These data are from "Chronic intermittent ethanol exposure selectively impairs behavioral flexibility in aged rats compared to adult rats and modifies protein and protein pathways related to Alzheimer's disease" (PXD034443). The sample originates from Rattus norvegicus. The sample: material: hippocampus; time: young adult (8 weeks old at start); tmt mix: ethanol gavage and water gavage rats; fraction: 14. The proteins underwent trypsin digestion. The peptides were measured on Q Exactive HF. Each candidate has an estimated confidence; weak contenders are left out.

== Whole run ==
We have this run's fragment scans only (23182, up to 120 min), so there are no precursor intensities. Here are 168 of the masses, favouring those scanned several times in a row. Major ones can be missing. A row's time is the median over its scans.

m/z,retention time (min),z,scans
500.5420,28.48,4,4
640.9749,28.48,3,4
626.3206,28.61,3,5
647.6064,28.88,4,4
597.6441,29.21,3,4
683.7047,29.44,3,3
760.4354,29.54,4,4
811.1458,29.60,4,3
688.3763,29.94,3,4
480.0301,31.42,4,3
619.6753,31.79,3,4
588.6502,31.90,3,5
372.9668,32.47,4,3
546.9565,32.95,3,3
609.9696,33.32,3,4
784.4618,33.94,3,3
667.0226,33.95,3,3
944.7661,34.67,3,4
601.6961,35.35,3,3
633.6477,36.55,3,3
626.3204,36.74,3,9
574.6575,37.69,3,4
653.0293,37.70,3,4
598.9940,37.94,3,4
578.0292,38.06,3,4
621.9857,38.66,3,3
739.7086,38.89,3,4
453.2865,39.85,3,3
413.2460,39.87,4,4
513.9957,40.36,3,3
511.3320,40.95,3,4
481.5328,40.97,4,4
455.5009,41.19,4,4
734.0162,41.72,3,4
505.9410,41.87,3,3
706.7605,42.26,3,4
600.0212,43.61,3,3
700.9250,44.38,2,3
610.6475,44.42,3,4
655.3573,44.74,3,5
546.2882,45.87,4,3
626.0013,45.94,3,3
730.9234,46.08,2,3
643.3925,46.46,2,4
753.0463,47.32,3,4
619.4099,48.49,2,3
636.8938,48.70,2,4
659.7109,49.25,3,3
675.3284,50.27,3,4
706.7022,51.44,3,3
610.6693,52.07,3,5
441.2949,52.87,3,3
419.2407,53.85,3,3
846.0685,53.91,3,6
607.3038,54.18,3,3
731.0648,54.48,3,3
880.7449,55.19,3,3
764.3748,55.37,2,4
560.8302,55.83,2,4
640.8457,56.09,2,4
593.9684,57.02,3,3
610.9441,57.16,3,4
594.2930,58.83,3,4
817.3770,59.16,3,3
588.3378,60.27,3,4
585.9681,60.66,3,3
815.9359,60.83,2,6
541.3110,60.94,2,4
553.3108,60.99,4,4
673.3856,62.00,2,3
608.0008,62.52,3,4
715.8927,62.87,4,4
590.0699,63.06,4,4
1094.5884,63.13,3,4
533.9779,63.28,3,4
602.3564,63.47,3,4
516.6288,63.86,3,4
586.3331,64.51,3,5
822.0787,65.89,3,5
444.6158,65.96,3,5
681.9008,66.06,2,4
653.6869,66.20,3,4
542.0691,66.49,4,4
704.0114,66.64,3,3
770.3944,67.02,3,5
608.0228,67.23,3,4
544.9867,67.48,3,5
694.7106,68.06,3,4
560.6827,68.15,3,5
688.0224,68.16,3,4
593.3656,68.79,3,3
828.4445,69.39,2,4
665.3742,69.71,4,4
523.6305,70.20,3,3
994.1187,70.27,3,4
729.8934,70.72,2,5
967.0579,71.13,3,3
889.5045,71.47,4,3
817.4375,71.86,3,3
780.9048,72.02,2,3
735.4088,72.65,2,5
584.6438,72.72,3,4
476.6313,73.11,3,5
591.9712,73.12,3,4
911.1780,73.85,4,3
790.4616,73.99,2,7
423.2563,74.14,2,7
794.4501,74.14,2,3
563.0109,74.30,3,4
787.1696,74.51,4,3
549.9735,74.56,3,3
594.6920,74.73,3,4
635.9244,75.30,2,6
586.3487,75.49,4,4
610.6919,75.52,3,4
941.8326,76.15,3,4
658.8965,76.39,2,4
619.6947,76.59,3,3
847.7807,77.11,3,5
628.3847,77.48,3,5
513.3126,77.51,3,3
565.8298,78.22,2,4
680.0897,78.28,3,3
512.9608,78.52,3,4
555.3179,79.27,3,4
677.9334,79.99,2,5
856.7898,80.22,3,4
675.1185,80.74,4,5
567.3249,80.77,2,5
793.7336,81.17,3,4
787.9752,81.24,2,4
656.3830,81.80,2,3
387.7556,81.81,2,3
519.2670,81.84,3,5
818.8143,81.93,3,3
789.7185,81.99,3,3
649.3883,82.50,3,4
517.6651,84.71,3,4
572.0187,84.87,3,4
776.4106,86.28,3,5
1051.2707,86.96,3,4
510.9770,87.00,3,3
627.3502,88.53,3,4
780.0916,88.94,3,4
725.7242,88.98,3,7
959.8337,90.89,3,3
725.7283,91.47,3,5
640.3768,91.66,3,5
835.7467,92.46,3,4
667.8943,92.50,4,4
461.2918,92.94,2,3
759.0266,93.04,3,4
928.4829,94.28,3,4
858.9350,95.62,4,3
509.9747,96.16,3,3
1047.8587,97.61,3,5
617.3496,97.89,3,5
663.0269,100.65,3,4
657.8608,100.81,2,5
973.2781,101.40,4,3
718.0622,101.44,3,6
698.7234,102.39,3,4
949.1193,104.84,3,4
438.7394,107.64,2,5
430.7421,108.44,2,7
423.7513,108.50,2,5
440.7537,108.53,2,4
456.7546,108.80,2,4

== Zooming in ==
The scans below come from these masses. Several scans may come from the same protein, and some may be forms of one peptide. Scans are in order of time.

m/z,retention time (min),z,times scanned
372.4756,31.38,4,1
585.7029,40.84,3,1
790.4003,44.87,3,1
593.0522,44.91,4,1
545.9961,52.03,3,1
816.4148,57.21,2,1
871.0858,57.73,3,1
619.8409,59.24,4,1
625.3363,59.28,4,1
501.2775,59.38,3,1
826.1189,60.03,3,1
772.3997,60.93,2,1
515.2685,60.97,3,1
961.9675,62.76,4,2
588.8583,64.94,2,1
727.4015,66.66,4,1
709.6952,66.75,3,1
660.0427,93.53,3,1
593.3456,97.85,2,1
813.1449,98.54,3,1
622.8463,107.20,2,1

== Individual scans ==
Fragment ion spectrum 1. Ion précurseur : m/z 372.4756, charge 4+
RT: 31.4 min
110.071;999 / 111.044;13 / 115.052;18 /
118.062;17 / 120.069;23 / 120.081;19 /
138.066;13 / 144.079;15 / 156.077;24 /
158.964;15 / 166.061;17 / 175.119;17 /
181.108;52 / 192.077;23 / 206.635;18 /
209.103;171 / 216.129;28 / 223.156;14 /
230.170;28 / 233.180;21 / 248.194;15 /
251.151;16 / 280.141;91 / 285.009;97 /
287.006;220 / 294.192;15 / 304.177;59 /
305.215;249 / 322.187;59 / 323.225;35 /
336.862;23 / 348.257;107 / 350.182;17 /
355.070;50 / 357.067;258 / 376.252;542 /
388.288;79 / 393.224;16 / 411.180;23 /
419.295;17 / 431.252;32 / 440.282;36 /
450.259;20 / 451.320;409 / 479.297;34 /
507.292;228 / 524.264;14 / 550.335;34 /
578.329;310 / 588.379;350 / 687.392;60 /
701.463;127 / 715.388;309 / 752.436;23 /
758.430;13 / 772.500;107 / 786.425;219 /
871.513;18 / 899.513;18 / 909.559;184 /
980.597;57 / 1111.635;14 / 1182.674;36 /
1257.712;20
Fragment annotation: {"110.071": "imm. H", "181.108": "internal AH-CO", "209.103": "internal AH", "223.156": "internal LH-CO", "251.151": "internal LH", "280.141": "internal AHA", "305.215": "intact tag", "322.187": "internal HAL", "348.257": "a1", "376.252": "b1", "393.224": "internal AHAL", "411.180": "internal MAHA", "450.259": "b6^2", "451.320": "y1", "479.297": "a2", "507.292": "b2", "550.335": "a3", "578.329": "b3", "588.379": "y2", "687.392": "a4", "701.463": "y3", "715.388": "b4", "758.430": "a5", "772.500": "y4", "786.425": "b5", "871.513": "a6", "899.513": "b6", "909.559": "y5", "980.597": "y6", "1111.635": "y7"}
Best hit: (+304.21)-AMAHALHK(+304.21)
Probability correct: 0.99

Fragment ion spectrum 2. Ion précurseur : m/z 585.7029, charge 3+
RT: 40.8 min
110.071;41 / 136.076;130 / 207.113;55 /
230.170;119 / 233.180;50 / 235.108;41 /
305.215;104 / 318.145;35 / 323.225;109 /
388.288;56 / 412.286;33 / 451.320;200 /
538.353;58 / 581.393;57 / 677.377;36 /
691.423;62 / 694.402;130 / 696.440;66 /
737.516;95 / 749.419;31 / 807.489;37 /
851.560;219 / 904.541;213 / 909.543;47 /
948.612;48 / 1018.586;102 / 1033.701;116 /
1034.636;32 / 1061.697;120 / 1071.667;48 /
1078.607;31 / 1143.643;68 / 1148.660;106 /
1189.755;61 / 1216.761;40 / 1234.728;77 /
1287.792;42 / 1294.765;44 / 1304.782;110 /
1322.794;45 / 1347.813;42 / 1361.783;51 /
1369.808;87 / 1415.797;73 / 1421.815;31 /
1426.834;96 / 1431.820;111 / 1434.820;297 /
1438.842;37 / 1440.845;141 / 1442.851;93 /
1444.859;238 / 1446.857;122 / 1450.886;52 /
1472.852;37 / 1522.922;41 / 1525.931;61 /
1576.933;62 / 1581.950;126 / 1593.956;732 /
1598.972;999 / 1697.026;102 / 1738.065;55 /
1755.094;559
Fragment annotation: {"305.215": "intact tag", "451.320": "y1", "677.377": "y3-NH3", "694.402": "y3", "737.516": "b1", "807.489": "y4", "851.560": "b2", "904.541": "y5", "948.612": "b3", "1018.586": "y6", "1033.701": "a4", "1061.697": "b4", "1189.755": "b5", "1304.782": "b6", "1755.094": "p"}
Best hit: (+304.21)-K(+304.21)NPLQDK(+304.21)
Probability correct: 0.99

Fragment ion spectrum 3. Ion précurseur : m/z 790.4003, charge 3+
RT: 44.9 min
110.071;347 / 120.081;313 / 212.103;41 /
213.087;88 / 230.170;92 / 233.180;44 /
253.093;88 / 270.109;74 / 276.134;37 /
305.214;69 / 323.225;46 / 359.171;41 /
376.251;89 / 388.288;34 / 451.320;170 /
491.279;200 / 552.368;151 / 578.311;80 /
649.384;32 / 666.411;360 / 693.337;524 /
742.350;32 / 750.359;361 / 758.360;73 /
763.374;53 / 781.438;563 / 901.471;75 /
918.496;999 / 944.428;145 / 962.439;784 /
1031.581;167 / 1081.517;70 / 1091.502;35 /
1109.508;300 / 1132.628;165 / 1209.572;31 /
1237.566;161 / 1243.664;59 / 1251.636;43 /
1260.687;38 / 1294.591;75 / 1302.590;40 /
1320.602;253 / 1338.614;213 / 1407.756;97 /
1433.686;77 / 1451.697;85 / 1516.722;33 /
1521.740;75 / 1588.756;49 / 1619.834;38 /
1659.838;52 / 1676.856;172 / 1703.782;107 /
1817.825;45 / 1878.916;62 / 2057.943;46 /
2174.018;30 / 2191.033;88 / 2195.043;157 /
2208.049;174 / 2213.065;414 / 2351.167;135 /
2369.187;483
Fragment annotation: {"110.071": "imm. H", "120.081": "imm. F", "213.087": "internal PD", "253.093": "internal HD", "270.109": "internal DGP", "276.134": "internal FQ", "305.214": "intact tag", "376.251": "b1", "451.320": "y1", "491.279": "b2", "552.368": "y2", "578.311": "b3", "649.384": "y3-NH3", "666.411": "y3", "693.337": "b4", "750.359": "b5", "781.438": "y4", "901.471": "y5-NH3", "918.496": "y5", "944.428": "b7-H2O", "962.439": "b7", "1031.581": "y6", "1081.517": "a8", "1091.502": "b8-H2O", "1109.508": "b8", "1132.628": "y7", "1209.572": "a9", "1237.566": "b9", "1243.664": "y8-NH3", "1260.687": "y8", "1320.602": "b10-H2O", "1338.614": "b10", "1407.756": "y9", "1433.686": "b11-H2O", "1451.697": "b11", "1588.756": "b12", "1619.834": "y11", "1659.838": "y12-NH3", "1676.856": "y12", "1703.782": "b13", "1817.825": "b14", "1878.916": "y14", "2369.187": "p"}
Best hit: (+304.21)-ADSDGPDFQTIHDNTK(+304.21)
Probability correct: 0.99

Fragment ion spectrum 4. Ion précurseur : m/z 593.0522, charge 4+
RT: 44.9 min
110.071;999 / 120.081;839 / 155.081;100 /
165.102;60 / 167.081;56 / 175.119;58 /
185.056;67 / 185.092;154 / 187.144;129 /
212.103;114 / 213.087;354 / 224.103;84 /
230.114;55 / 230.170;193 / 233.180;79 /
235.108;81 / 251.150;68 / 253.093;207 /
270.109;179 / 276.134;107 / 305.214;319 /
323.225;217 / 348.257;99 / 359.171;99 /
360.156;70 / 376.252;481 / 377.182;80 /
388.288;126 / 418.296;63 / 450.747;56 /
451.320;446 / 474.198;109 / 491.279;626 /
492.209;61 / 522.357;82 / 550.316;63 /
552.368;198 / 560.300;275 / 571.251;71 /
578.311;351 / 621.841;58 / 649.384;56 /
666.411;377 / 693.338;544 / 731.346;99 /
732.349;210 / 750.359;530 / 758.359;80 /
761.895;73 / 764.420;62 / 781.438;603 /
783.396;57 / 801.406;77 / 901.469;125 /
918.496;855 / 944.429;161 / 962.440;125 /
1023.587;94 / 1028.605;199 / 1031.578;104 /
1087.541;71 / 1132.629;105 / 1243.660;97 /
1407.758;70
The same neutral mass as scan 3, at another charge and at about the same time. Shared peaks include scan 3's y1, y2, y3, y4, y5, y6, y7 and y9.
Fragment annotation: {"110.071": "imm. H", "120.081": "imm. F", "155.081": "internal GP", "185.092": "internal PD-CO", "212.103": "internal QT-H2O", "213.087": "internal PD", "230.114": "internal QT", "251.150": "internal IH", "253.093": "internal HD", "270.109": "internal DGP", "276.134": "internal FQ", "305.214": "intact tag", "348.257": "a1", "359.171": "internal FQT-H2O", "360.156": "internal PDF", "376.252": "b1", "377.182": "internal FQT", "450.747": "y5-H2O^2", "451.320": "y1", "491.279": "b2", "492.209": "internal DFQT", "550.316": "a3", "552.368": "y2", "560.300": "b3-H2O", "578.311": "b3", "621.841": "y8-H2O^2", "649.384": "y3-NH3", "666.411": "y3", "693.338": "b4", "732.349": "b5-H2O", "750.359": "b5", "761.895": "y10^2", "781.438": "y4", "901.469": "y5-NH3", "918.496": "y5", "944.429": "b7-H2O", "962.440": "b7", "1031.578": "y6", "1132.629": "y7", "1243.660": "y8-NH3", "1407.758": "y9"}
Best hit: (+304.21)-ADSDGPDFQTIHDNTK(+304.21)
Probability correct: 0.99

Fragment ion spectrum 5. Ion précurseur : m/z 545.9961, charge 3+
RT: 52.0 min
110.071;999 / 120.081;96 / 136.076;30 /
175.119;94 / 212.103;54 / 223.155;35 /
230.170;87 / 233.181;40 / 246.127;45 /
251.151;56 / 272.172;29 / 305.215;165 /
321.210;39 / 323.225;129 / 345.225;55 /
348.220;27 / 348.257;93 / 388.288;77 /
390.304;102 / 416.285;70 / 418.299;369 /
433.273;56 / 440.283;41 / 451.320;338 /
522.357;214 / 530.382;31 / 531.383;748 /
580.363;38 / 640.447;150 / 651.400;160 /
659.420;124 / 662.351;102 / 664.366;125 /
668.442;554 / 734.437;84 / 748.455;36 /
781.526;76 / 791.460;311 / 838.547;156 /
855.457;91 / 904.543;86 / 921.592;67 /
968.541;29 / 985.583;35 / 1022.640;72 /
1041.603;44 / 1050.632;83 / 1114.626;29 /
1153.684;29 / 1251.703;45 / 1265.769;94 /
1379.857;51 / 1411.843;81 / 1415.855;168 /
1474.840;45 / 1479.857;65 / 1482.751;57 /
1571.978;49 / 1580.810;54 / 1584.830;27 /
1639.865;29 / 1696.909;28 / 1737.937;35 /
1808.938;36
Fragment annotation: {"110.071": "imm. H", "223.155": "internal LH-CO", "251.151": "internal LH", "305.215": "intact tag", "390.304": "a1", "418.299": "b1", "451.320": "y1", "522.357": "y2", "531.383": "b2", "640.447": "a3", "651.400": "y3", "668.442": "b3", "734.437": "y4-CH4SO", "781.526": "b4", "791.460": "y5-CH4SO", "838.547": "b5", "855.457": "y5", "904.543": "y6-CH4SO", "968.541": "y6", "985.583": "b6", "1041.603": "y7-CH4SO", "1050.632": "b7-CH4SO", "1114.626": "b7"}
Best hit: (+304.21)-ILHLGM(+15.99)EAK(+304.21)
Probability correct: 0.99

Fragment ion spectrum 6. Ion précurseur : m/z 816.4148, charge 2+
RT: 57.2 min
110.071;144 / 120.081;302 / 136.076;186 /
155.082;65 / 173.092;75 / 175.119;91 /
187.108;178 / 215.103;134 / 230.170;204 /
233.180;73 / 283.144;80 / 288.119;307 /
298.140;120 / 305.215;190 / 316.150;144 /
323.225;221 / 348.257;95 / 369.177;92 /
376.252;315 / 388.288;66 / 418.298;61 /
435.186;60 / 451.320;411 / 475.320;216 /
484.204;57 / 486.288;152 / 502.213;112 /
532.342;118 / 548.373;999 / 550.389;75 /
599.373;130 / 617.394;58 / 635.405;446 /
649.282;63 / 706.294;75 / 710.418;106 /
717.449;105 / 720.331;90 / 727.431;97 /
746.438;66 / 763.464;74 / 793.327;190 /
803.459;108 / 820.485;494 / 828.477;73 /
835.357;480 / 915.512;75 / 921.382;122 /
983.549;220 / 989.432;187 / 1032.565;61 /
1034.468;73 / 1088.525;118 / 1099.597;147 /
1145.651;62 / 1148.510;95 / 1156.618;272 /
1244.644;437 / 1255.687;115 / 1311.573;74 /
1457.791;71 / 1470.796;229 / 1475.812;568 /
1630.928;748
Fragment annotation: {"120.081": "imm. F", "136.076": "imm. Y", "187.108": "a2", "215.103": "b2", "288.119": "internal TAD", "298.140": "b3-H2O", "305.215": "intact tag", "316.150": "b3", "369.177": "b4-H2O", "435.186": "internal TADF", "451.320": "y1", "484.204": "b5-H2O", "502.213": "b5", "548.373": "y2", "617.394": "y3-H2O", "635.405": "y3", "649.282": "b6", "746.438": "y4-NH3", "763.464": "y4", "803.459": "y5-NH3", "820.485": "y5", "983.549": "y6"}
Best hit: DVTADFYGQSPK(+304.21)
Probability correct: 0.99

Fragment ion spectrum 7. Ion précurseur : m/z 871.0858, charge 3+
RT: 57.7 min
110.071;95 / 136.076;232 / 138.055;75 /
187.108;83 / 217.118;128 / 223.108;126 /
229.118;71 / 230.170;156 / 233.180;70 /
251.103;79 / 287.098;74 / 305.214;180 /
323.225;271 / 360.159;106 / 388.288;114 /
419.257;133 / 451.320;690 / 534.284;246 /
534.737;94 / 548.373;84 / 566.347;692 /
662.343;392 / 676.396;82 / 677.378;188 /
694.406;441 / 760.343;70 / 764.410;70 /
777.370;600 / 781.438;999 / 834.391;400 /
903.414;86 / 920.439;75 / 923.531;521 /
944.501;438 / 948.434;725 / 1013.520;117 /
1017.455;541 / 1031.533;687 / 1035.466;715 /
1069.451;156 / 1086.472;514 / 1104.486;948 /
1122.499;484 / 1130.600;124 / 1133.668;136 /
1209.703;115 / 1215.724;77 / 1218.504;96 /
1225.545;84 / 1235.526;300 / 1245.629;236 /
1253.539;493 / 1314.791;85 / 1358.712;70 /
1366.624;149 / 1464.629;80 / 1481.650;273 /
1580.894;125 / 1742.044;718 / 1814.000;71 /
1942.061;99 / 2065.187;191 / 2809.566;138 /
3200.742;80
Fragment annotation: {"136.076": "imm. Y", "187.108": "internal VS", "223.108": "internal SY-CO", "229.118": "internal ID", "251.103": "internal SY", "287.098": "internal DGN", "305.214": "intact tag", "360.159": "internal MID", "419.257": "b1", "451.320": "y1", "534.284": "b2", "566.347": "y2", "662.343": "b3", "676.396": "y3-H2O", "677.378": "y3-NH3", "694.406": "y3", "760.343": "b4-NH3", "764.410": "y4-NH3", "777.370": "b4", "781.438": "y4", "834.391": "b5", "920.439": "a6", "944.501": "y5", "948.434": "b6", "1013.520": "y6-H2O", "1017.455": "b7-H2O", "1031.533": "y6", "1035.466": "b7", "1104.486": "b8-H2O", "1122.499": "b8", "1130.600": "y7", "1225.545": "a9", "1235.526": "b9-H2O", "1245.629": "y8", "1253.539": "b9", "1358.712": "y9", "1366.624": "b10", "1464.629": "b11-NH3", "1481.650": "b11"}
Best hit: (+304.21)-NDQDGNSSMIDVSYSQDK(+304.21)
Probability correct: 0.99

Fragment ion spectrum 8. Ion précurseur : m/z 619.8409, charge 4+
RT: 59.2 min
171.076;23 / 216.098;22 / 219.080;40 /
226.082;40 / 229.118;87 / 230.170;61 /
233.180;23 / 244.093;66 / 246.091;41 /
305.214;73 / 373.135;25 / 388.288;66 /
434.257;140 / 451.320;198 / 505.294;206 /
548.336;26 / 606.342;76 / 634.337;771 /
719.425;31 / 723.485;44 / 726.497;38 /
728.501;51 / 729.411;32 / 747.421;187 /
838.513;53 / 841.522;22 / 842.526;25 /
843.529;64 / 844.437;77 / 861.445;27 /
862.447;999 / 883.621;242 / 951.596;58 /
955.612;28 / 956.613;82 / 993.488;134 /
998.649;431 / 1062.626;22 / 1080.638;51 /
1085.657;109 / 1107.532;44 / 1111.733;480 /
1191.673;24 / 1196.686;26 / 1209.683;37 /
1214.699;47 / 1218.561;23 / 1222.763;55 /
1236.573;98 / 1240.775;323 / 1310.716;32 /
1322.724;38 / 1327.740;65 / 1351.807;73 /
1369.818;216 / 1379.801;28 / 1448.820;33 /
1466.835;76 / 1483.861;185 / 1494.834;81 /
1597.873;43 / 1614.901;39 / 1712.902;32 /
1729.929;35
Fragment annotation: {"216.098": "internal NE-CO", "226.082": "internal NE-H2O", "229.118": "internal LD", "244.093": "internal NE", "246.091": "internal MN", "305.214": "intact tag", "373.135": "internal NEE", "434.257": "b1", "451.320": "y1", "505.294": "b2", "548.336": "internal DK(+304.21)", "606.342": "a3", "634.337": "b3", "719.425": "a4", "729.411": "b4-H2O", "747.421": "b4", "844.437": "b5-H2O", "862.447": "b5", "883.621": "y2", "993.488": "b6", "998.649": "y3", "1107.532": "b7", "1111.733": "y4", "1218.561": "b8-H2O", "1222.763": "y5-H2O", "1236.573": "b8", "1240.775": "y5", "1351.807": "y6-H2O", "1369.818": "y6", "1466.835": "y7-NH3", "1483.861": "y7", "1597.873": "y8-NH3", "1614.901": "y8", "1712.902": "y9-NH3", "1729.929": "y9"}
Best hit: (+304.21)-EAELDMNEELDK(+304.21)K(+304.21)
Probability correct: 0.99

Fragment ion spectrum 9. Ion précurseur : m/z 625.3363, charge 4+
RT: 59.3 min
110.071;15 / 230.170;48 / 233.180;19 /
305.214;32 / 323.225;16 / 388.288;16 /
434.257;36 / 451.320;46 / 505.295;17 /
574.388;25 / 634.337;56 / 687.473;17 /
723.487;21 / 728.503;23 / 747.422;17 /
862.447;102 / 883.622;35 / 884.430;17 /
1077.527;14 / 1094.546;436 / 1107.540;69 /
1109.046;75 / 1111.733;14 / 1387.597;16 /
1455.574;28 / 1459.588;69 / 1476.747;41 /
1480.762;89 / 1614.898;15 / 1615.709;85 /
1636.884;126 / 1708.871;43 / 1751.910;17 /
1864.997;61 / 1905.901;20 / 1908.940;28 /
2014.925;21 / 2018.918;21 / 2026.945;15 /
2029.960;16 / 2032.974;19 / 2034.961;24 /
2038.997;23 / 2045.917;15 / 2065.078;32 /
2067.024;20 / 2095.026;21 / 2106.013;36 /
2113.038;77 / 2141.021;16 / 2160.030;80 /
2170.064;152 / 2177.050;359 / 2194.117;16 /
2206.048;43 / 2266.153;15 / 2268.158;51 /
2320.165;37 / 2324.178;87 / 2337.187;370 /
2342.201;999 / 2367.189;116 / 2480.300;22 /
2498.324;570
Fragment annotation: {"305.214": "intact tag", "434.257": "b1", "451.320": "y1", "505.295": "b2", "634.337": "b3", "747.422": "b4", "862.447": "b5", "883.622": "y2", "1107.540": "b7", "1111.733": "y4", "1387.597": "b9", "1615.709": "b11", "1636.884": "y8", "1751.910": "y9", "1864.997": "y10", "2065.078": "y12", "2498.324": "p"}
Best hit: (+304.21)-EAELDMNEELDK(+304.21)K(+304.21) with a sodium ion in place of a proton (+21.982 Da) (unlocalised)
Probability correct: 0.40
Also possible: something else (0.60)

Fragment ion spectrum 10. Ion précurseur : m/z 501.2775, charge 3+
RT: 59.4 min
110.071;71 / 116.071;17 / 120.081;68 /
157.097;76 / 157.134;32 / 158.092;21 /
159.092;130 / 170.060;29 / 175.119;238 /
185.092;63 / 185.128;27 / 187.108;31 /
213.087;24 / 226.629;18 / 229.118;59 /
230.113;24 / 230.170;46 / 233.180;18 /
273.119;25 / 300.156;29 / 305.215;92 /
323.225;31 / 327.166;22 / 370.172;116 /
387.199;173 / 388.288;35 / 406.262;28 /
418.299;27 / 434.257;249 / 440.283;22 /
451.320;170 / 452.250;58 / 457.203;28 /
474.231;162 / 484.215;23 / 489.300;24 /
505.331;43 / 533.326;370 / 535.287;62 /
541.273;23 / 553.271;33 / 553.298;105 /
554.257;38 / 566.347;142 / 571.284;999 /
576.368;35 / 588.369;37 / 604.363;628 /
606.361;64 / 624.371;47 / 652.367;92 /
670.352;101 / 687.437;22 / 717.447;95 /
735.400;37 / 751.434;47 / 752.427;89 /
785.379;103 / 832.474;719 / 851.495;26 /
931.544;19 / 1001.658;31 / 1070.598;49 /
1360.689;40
Fragment annotation: {"157.097": "internal PS-CO", "157.134": "internal AL-CO", "158.092": "y1-NH3", "175.119": "y1", "185.092": "internal PS", "185.128": "internal AL", "213.087": "internal PD", "229.118": "internal LD", "273.119": "y2-NH3", "300.156": "internal ALD", "305.215": "intact tag", "327.166": "y6-NH3^2", "370.172": "y3-NH3", "387.199": "y3", "406.262": "a1", "434.257": "b1", "457.203": "y4-NH3", "474.231": "y4", "505.331": "a2", "533.326": "b2", "553.271": "y5-H2O", "554.257": "y5-NH3", "571.284": "y5", "576.368": "a3", "604.363": "b3", "670.352": "y6", "717.447": "b4", "785.379": "y7", "832.474": "b5", "931.544": "b6"}
Best hit: (+304.21)-EVALDVPSPDR
Probability correct: 0.99

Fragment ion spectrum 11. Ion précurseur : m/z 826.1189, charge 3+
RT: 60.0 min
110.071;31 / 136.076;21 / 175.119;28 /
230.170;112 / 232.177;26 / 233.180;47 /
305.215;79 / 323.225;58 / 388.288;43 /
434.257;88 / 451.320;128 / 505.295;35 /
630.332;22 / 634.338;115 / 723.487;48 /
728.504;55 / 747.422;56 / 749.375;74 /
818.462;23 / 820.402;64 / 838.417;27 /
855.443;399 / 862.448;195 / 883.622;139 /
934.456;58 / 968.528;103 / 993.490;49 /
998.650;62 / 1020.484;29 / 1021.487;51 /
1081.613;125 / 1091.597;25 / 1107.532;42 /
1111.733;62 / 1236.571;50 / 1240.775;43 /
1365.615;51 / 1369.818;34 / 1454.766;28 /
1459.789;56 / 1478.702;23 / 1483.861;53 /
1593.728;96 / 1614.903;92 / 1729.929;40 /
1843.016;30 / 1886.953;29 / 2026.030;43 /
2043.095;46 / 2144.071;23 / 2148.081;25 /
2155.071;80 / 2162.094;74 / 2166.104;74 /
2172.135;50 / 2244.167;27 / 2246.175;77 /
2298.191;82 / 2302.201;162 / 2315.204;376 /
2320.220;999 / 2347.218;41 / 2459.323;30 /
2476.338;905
The same neutral mass as scan 8, in a different charge state. Shared peaks include that scan's y2, y3, y4, y5, y6, y7, y8 and y9.
Fragment annotation: {"305.215": "intact tag", "434.257": "b1", "451.320": "y1", "505.295": "b2", "634.338": "b3", "747.422": "b4", "862.448": "b5", "883.622": "y2", "993.490": "b6", "998.650": "y3", "1107.532": "b7", "1111.733": "y4", "1236.571": "b8", "1240.775": "y5", "1365.615": "b9", "1369.818": "y6", "1478.702": "b10", "1483.861": "y7", "1593.728": "b11", "1614.903": "y8", "1729.929": "y9", "1843.016": "y10", "2026.030": "b12", "2043.095": "y12", "2476.338": "p"}
Best hit: (+304.21)-EAELDMNEELDK(+304.21)K(+304.21)
Probability correct: 0.99

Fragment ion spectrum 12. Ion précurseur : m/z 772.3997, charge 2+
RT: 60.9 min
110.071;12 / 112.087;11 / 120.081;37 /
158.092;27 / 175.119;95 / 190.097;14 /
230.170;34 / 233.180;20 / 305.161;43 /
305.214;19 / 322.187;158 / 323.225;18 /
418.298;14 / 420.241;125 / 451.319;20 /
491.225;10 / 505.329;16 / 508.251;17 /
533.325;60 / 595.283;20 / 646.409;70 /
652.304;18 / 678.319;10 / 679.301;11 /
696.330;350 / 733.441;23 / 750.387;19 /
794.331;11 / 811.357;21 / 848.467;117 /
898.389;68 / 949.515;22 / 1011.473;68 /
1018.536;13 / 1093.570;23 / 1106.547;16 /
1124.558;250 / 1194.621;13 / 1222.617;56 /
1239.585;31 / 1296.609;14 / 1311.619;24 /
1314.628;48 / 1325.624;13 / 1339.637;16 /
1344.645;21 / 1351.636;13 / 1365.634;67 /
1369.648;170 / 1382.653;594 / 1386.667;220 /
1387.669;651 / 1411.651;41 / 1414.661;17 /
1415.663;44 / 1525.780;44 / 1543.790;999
Fragment annotation: {"112.087": "imm. R-NH3", "120.081": "imm. F", "158.092": "y1-NH3", "175.119": "y1", "305.161": "y2-NH3", "305.214": "intact tag", "322.187": "y2", "420.241": "b1", "491.225": "y4-NH3", "505.329": "a2", "508.251": "y4", "533.325": "b2", "595.283": "y5", "646.409": "b3", "678.319": "y6-H2O", "679.301": "y6-NH3", "696.330": "y6", "733.441": "b4", "794.331": "y7-NH3", "811.357": "y7", "848.467": "b5", "898.389": "y8", "949.515": "b6", "1011.473": "y9", "1018.536": "b7-H2O", "1093.570": "b8", "1106.547": "y10-H2O", "1124.558": "y10", "1194.621": "a9", "1222.617": "b9", "1543.790": "p"}
Best hit: (+304.21)-DIISDTSGEFR
Probability correct: 0.99

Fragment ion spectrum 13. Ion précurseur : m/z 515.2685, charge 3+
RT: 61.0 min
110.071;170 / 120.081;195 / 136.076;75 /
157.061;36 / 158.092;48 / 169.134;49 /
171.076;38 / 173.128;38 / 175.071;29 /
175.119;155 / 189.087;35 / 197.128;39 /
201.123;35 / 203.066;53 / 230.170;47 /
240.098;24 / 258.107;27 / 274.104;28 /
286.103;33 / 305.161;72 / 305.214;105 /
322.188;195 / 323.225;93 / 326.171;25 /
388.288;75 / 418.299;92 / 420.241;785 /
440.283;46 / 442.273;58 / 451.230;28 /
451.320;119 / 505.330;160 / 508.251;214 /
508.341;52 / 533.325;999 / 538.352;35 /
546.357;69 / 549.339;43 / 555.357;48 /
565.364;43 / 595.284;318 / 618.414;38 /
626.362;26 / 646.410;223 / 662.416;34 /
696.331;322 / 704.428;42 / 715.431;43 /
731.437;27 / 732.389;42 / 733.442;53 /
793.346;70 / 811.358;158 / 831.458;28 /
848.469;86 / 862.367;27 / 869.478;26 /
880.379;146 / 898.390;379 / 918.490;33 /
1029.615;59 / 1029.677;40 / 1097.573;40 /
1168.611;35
The same neutral mass as scan 12, at another charge and at about the same time. The peaks in common include that scan's b5, y1, y2, y4, y5, y6, y7 and y8.
Fragment annotation: {"120.081": "imm. F", "158.092": "y1-NH3", "171.076": "internal TS-H2O", "173.128": "internal IS-CO", "175.071": "internal SD-CO", "175.119": "y1", "189.087": "internal TS", "201.123": "internal IS", "203.066": "internal SD", "274.104": "internal SGE", "305.161": "y2-NH3", "305.214": "intact tag", "322.188": "y2", "420.241": "b1", "451.230": "y3", "505.330": "a2", "508.251": "y4", "533.325": "b2", "595.284": "y5", "618.414": "a3", "646.410": "b3", "696.331": "y6", "715.431": "b4-H2O", "733.442": "b4", "793.346": "y7-H2O", "811.358": "y7", "848.469": "b5", "880.379": "y8-H2O", "898.390": "y8"}
Best hit: (+304.21)-DIISDTSGEFR
Probability correct: 0.99

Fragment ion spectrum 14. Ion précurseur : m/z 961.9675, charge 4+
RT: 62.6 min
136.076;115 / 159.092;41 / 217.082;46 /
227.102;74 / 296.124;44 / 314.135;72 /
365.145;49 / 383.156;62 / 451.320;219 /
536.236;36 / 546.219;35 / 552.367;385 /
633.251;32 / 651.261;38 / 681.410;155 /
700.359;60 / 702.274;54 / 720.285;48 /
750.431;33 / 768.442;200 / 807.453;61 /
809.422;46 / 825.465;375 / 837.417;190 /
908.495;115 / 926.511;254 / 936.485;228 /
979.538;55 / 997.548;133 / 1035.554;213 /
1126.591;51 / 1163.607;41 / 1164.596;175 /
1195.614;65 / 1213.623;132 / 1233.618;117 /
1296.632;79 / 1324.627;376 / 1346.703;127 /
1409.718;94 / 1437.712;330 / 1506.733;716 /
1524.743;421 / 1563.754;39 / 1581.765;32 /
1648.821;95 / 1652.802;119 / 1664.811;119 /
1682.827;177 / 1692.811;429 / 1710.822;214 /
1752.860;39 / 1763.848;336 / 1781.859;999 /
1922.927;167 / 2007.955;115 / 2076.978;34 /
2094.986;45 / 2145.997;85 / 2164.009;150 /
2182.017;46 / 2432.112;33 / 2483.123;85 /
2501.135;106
Fragment annotation: {"136.076": "imm. Y", "159.092": "imm. W", "217.082": "internal ES", "227.102": "internal PE", "296.124": "internal PES-H2O", "314.135": "internal PES", "451.320": "y1", "552.367": "y2", "651.261": "internal PESSYS", "681.410": "y3", "700.359": "b3", "750.431": "y4-H2O", "768.442": "y4", "807.453": "y5-H2O", "809.422": "a4", "825.465": "y5", "837.417": "b4", "908.495": "y6-H2O", "926.511": "y6", "936.485": "b5", "979.538": "y7-H2O", "997.548": "y7", "1035.554": "b6", "1126.591": "y8", "1164.596": "b7", "1195.614": "y9-H2O", "1213.623": "y9", "1296.632": "a8", "1324.627": "b8", "1409.718": "a9", "1437.712": "b9", "1506.733": "b10-H2O", "1524.743": "b10", "1682.827": "a11", "1692.811": "b11-H2O", "1710.822": "b11", "1763.848": "b12-H2O", "1781.859": "b12", "1922.927": "p^2", "2007.955": "b14", "2076.978": "b15-H2O", "2094.986": "b15", "2164.009": "b16-H2O", "2182.017": "b16", "2432.112": "b18", "2501.135": "b19-H2O"}
Best hit: (+304.21)-EHEHVVEC(+57.02)ISWAPESSYSSISEATGSETK(+304.21)
Probability correct: 0.99

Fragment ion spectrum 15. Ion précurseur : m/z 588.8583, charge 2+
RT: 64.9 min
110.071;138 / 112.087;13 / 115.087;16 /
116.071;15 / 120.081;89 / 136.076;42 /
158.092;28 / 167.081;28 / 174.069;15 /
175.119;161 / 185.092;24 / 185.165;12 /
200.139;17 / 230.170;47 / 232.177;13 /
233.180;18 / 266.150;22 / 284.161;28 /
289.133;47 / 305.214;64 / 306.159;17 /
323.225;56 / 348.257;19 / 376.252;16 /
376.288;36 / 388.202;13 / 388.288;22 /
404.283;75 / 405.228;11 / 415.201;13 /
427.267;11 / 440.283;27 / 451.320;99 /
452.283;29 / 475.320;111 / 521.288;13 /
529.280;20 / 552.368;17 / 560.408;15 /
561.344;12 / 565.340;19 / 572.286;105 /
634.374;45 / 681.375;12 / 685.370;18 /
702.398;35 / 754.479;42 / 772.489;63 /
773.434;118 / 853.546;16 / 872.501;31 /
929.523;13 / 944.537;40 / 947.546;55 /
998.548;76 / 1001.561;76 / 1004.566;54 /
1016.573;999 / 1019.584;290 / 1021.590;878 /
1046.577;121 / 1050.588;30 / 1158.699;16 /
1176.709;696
Fragment annotation: {"112.087": "imm. R-NH3", "158.092": "y1-NH3", "175.119": "y1", "289.133": "y2-NH3", "305.214": "intact tag", "306.159": "y2", "376.288": "a1", "388.202": "y3-NH3", "404.283": "b1", "405.228": "y3", "475.320": "b2", "560.408": "a3", "572.286": "y5-NH3", "685.370": "y6-NH3", "702.398": "y6", "754.479": "b5-H2O", "772.489": "b5", "773.434": "y7", "853.546": "b6-H2O", "1176.709": "p"}
Best hit: (+304.21)-VALPSVMR
Probability correct: 0.99

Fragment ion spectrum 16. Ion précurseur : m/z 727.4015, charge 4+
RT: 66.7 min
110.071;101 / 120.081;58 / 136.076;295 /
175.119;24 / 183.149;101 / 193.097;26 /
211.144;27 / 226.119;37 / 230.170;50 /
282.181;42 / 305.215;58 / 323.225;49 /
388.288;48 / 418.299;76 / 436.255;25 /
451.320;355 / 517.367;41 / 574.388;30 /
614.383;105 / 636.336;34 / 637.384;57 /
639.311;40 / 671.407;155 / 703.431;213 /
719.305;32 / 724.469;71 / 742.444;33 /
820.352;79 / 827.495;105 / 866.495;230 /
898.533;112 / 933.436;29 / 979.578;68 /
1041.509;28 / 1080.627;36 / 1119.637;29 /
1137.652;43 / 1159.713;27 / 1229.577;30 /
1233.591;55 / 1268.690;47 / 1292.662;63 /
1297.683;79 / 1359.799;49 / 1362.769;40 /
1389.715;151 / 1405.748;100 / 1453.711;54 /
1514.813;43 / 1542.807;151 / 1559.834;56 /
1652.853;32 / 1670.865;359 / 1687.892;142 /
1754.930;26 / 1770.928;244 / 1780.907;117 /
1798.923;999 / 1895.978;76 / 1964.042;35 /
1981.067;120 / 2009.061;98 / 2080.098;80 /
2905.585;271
Fragment annotation: {"110.071": "imm. H", "136.076": "imm. Y", "183.149": "internal PI-CO", "211.144": "internal PI", "226.119": "internal QP", "282.181": "internal PIA", "305.215": "intact tag", "418.299": "b1", "451.320": "y1", "517.367": "b2", "574.388": "b3", "614.383": "y2", "671.407": "y3", "703.431": "b4", "827.495": "y5", "866.495": "b5", "898.533": "y6", "979.578": "b6", "1080.627": "b7", "1119.637": "b8-H2O", "1137.652": "b8", "1268.690": "b9", "1405.748": "b10", "1514.813": "a11", "1542.807": "b11", "1652.853": "b12-H2O", "1670.865": "b12", "1770.928": "a13", "1780.907": "b13-H2O", "1798.923": "b13", "1895.978": "b14", "1981.067": "a15", "2009.061": "b15", "2080.098": "b16"}
Best hit: (+304.21)-IVGEYLTGMHHQQPIAVGGYK(+304.21)
Probability correct: 0.99

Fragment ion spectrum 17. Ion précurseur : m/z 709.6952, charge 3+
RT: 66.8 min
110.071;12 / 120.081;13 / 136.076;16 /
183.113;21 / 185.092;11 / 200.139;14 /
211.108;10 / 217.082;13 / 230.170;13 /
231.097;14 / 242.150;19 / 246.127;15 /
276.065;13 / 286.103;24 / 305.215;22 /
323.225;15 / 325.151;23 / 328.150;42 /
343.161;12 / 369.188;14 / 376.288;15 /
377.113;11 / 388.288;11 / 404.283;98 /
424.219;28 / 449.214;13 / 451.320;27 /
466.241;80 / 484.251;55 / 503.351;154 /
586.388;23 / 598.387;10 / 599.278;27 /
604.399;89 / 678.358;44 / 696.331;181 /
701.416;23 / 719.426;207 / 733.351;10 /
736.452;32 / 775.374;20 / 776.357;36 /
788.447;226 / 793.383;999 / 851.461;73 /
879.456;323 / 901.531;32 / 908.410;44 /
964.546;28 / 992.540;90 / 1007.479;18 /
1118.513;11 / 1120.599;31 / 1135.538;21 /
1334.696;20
Fragment annotation: {"217.082": "internal TD", "231.097": "y2", "242.150": "internal IQ", "276.065": "internal DC(+57.02)", "305.215": "intact tag", "328.150": "y3", "343.161": "internal QVD", "369.188": "internal PDR", "376.288": "a1", "377.113": "internal TDC(+57.02)", "404.283": "b1", "466.241": "y4-H2O", "484.251": "y4", "503.351": "b2", "586.388": "b3-H2O", "599.278": "y5", "604.399": "b3", "696.331": "y6", "701.416": "b4-H2O", "719.426": "b4", "775.374": "y7-H2O", "776.357": "y7-NH3", "793.383": "y7", "851.461": "a5", "879.456": "b5", "908.410": "y8", "964.546": "a6", "992.540": "b6", "1007.479": "y9", "1118.513": "y10-NH3", "1120.599": "b7", "1135.538": "y10", "1334.696": "b9"}
Best hit: (+304.21)-VVTDC(+57.02)IQVDPPDRPPD
Probability correct: 0.99

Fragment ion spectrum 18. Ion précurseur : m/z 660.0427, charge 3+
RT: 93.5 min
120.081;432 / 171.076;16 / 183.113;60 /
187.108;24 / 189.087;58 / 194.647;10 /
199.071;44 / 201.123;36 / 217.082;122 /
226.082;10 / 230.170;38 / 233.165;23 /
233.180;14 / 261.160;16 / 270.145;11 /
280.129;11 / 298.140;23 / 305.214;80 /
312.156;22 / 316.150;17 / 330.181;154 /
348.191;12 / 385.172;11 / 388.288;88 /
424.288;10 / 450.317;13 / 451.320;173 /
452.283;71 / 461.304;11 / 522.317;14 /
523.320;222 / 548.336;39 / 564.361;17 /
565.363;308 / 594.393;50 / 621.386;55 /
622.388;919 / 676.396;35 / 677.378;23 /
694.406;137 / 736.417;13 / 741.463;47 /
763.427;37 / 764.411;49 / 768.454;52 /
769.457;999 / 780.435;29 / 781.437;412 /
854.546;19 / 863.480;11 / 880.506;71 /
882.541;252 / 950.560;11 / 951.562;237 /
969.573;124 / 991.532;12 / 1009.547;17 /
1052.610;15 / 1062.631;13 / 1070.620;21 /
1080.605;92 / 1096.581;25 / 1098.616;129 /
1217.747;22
Fragment annotation: {"120.081": "imm. F", "183.113": "internal LS-H2O", "187.108": "internal VS", "189.087": "internal SE-CO", "199.071": "internal SE-H2O", "201.123": "internal LS", "217.082": "internal SE", "233.165": "internal FL-CO", "261.160": "internal FL", "298.140": "internal SEV-H2O", "305.214": "intact tag", "316.150": "internal SEV", "330.181": "internal FLS-H2O", "348.191": "internal FLS", "424.288": "a1", "451.320": "y1", "452.283": "b1", "523.320": "b2", "548.336": "y2-NH3", "565.363": "y2", "594.393": "a3", "622.388": "b3", "676.396": "y3-H2O", "677.378": "y3-NH3", "694.406": "y3", "741.463": "a4", "763.427": "y4-H2O", "764.411": "y4-NH3", "769.457": "b4", "781.437": "y4", "854.546": "a5", "863.480": "y5-NH3", "880.506": "y5", "882.541": "b5", "951.562": "b6-H2O", "969.573": "b6", "991.532": "y6-H2O", "1009.547": "y6", "1070.620": "a7", "1080.605": "b7-H2O", "1096.581": "y7", "1098.616": "b7"}
Best hit: (+304.21)-FAVFLSEVSENK(+304.21)
Probability correct: 0.99

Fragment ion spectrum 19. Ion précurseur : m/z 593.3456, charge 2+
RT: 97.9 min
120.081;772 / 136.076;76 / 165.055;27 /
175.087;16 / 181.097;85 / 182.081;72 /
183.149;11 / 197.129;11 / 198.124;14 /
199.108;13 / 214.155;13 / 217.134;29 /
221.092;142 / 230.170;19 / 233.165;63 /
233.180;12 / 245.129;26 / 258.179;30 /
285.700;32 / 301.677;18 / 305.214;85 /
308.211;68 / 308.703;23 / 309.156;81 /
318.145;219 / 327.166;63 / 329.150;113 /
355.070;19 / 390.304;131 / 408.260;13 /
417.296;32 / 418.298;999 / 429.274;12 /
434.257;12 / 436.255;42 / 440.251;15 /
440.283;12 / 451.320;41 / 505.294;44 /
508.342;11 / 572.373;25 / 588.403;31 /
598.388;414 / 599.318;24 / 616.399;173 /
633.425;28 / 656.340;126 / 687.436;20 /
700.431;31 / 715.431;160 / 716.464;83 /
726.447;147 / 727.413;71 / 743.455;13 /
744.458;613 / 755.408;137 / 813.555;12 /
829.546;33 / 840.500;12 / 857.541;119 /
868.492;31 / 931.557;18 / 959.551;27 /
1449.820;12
Fragment annotation: {"120.081": "imm. F", "136.076": "imm. Y", "181.097": "internal PT-H2O", "182.081": "y1", "199.108": "internal PT", "305.214": "intact tag", "309.156": "internal PTQ-H2O", "327.166": "internal PTQ", "329.150": "y2", "390.304": "a1", "418.298": "b1", "440.251": "internal PTQL", "588.403": "a3", "598.388": "b3-H2O", "616.399": "b3", "716.464": "a4", "726.447": "b4-H2O", "744.458": "b4", "829.546": "a5", "857.541": "b5"}
Best hit: (+304.21)-IPTQLFY
Probability correct: 0.45
Also possible: (+304.21)-IPTQIFY (0.45)
The I/L forms fit the peaks equally well.

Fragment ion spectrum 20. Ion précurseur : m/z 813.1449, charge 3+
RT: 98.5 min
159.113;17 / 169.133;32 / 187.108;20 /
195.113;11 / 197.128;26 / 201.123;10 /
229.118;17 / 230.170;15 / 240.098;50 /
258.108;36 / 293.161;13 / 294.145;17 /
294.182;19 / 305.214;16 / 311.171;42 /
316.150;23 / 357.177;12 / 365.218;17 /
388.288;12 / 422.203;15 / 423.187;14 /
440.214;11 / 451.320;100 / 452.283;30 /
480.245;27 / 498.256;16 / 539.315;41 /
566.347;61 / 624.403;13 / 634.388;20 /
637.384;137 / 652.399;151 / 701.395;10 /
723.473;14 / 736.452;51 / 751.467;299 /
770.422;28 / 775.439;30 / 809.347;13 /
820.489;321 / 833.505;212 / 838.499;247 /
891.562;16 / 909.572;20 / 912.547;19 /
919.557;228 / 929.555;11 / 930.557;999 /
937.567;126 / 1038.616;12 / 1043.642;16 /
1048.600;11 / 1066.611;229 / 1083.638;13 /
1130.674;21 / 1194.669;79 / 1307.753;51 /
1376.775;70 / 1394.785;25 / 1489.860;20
Fragment annotation: {"159.113": "internal VS-CO", "169.133": "internal PV-CO", "187.108": "internal VS", "195.113": "internal PP", "197.128": "internal PV", "201.123": "internal SL", "229.118": "internal VE", "240.098": "internal EQ-H2O", "258.108": "internal EQ", "294.182": "internal PPV", "305.214": "intact tag", "316.150": "internal SVE", "357.177": "internal VEQ", "365.218": "internal PPVA", "451.320": "y1", "452.283": "b1", "480.245": "internal PPVAD", "539.315": "b2", "566.347": "y2", "624.403": "a3", "634.388": "b3-H2O", "637.384": "y3", "652.399": "b3", "723.473": "a4", "736.452": "y4", "751.467": "b4", "820.489": "b5-H2O", "833.505": "y5", "838.499": "b5", "909.572": "a6", "912.547": "y6-H2O", "919.557": "b6-H2O", "930.557": "y6", "937.567": "b6", "1038.616": "a7", "1043.642": "y7", "1048.600": "b7-H2O", "1066.611": "b7", "1130.674": "y8", "1194.669": "b8", "1307.753": "b9", "1376.775": "b10-H2O", "1394.785": "b10", "1489.860": "b11-H2O"}
Best hit: (+304.21)-FSLVSVEQLSLPPVADK(+304.21)
Probability correct: 0.99

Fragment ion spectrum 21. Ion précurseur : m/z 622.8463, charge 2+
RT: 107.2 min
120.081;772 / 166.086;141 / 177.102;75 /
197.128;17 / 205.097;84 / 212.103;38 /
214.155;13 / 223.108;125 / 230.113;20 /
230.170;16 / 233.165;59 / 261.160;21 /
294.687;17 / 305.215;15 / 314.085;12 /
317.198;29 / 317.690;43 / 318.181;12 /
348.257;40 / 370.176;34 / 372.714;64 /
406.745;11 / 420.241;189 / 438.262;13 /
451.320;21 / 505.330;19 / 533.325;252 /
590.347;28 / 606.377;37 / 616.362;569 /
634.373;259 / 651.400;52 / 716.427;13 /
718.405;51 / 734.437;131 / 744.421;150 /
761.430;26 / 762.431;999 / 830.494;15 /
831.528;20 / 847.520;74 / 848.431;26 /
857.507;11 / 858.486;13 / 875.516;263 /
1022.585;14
Fragment annotation: {"120.081": "imm. F", "166.086": "y1", "205.097": "y2-H2O", "212.103": "internal TQ-H2O", "223.108": "y2", "230.113": "internal TQ", "233.165": "internal LF-CO", "261.160": "internal LF", "305.215": "intact tag", "318.181": "internal LFG", "370.176": "y3", "420.241": "b1", "505.330": "a2", "533.325": "b2", "606.377": "a3", "616.362": "b3-H2O", "634.373": "b3", "734.437": "a4", "744.421": "b4-H2O", "762.431": "b4", "847.520": "a5", "857.507": "b5-H2O", "858.486": "b5-NH3", "875.516": "b5", "1022.585": "b6"}
Best hit: (+304.21)-DLTQLFGF
Probability correct: 0.99

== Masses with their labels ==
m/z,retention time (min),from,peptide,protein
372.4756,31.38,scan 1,(+304.21)-AMAHALHK(+304.21),Grm3
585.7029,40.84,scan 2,(+304.21)-K(+304.21)NPLQDK(+304.21),Vps13c
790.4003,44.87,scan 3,(+304.21)-ADSDGPDFQTIHDNTK(+304.21),Vps13c
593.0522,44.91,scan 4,(+304.21)-ADSDGPDFQTIHDNTK(+304.21),Vps13c
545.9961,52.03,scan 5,(+304.21)-ILHLGM(+15.99)EAK(+304.21),Vps13c
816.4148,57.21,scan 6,DVTADFYGQSPK(+304.21),Dpp7
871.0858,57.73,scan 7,(+304.21)-NDQDGNSSMIDVSYSQDK(+304.21),Vps13c
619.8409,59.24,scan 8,(+304.21)-EAELDMNEELDK(+304.21)K(+304.21),Pafah1b1
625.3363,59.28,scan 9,"(+304.21)-EAELDMNEELDK(+304.21)K(+304.21) plus a sodium ion in place of a proton (+21.982 Da), site not determined (only a guess)","Pafah1b1, if the peptide is right"
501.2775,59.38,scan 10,(+304.21)-EVALDVPSPDR,Ndufaf1
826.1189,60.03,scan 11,(+304.21)-EAELDMNEELDK(+304.21)K(+304.21),Pafah1b1
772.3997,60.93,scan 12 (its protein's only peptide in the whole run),(+304.21)-DIISDTSGEFR,Anxa2 (rests on one peptide)
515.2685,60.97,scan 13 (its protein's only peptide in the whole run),(+304.21)-DIISDTSGEFR,Anxa2 (rests on one peptide)
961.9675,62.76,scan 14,(+304.21)-EHEHVVEC(+57.02)ISWAPESSYSSISEATGSETK(+304.21),Pafah1b1
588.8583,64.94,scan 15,(+304.21)-VALPSVMR,Mcoln1
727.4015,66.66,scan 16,(+304.21)-IVGEYLTGMHHQQPIAVGGYK(+304.21),Pdp1
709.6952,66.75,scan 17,(+304.21)-VVTDC(+57.02)IQVDPPDRPPD,Mcoln1
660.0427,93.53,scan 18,(+304.21)-FAVFLSEVSENK(+304.21),Lrrc8a (or a close relative)
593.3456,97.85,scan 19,(+304.21)-IPTQLFY (I or L uncertain),Lrrc8a
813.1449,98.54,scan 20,(+304.21)-FSLVSVEQLSLPPVADK(+304.21),Vps13c
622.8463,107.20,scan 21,(+304.21)-DLTQLFGF,Dpp7

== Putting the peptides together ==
- Scans 2, 3, 4, 5, 7 and 20: 5 peptides of Vacuolar protein sorting 13 homolog C (Vps13c, A0A8I5ZMR7). These scans cover residues 1429-1437, 1488-1503, 1764-1780, 1991-2008 and 2329-2335 of its 3718 residues.
- Scans 6 and 21: 2 peptides of Dipeptidyl peptidase 2 (Dpp7, Q9EPB1). These scans cover residues 214-225 and 264-271 of its 500 residues.
- Scans 8, 11 and 14: 2 peptides of Platelet-activating factor acetylhydrolase IB subunit alpha (Pafah1b1, P63004). These scans cover residues 34-46 and 274-302 of its 410 residues. Scan 9 may belong here too.
- Scans 15 and 17: 2 peptides of Mucolipin TRP cation channel 1 (Mcoln1, D3ZRF9). These scans cover residues 188-203 and 445-452 of its 605 residues.
- Scans 18 and 19: 2 peptides of Volume-regulated anion channel subunit LRRC8A (Lrrc8a, Q4V8I7). These scans cover residues 390-401 and 677-683 of its 810 residues. 1 of the peptides could also come from a close relative.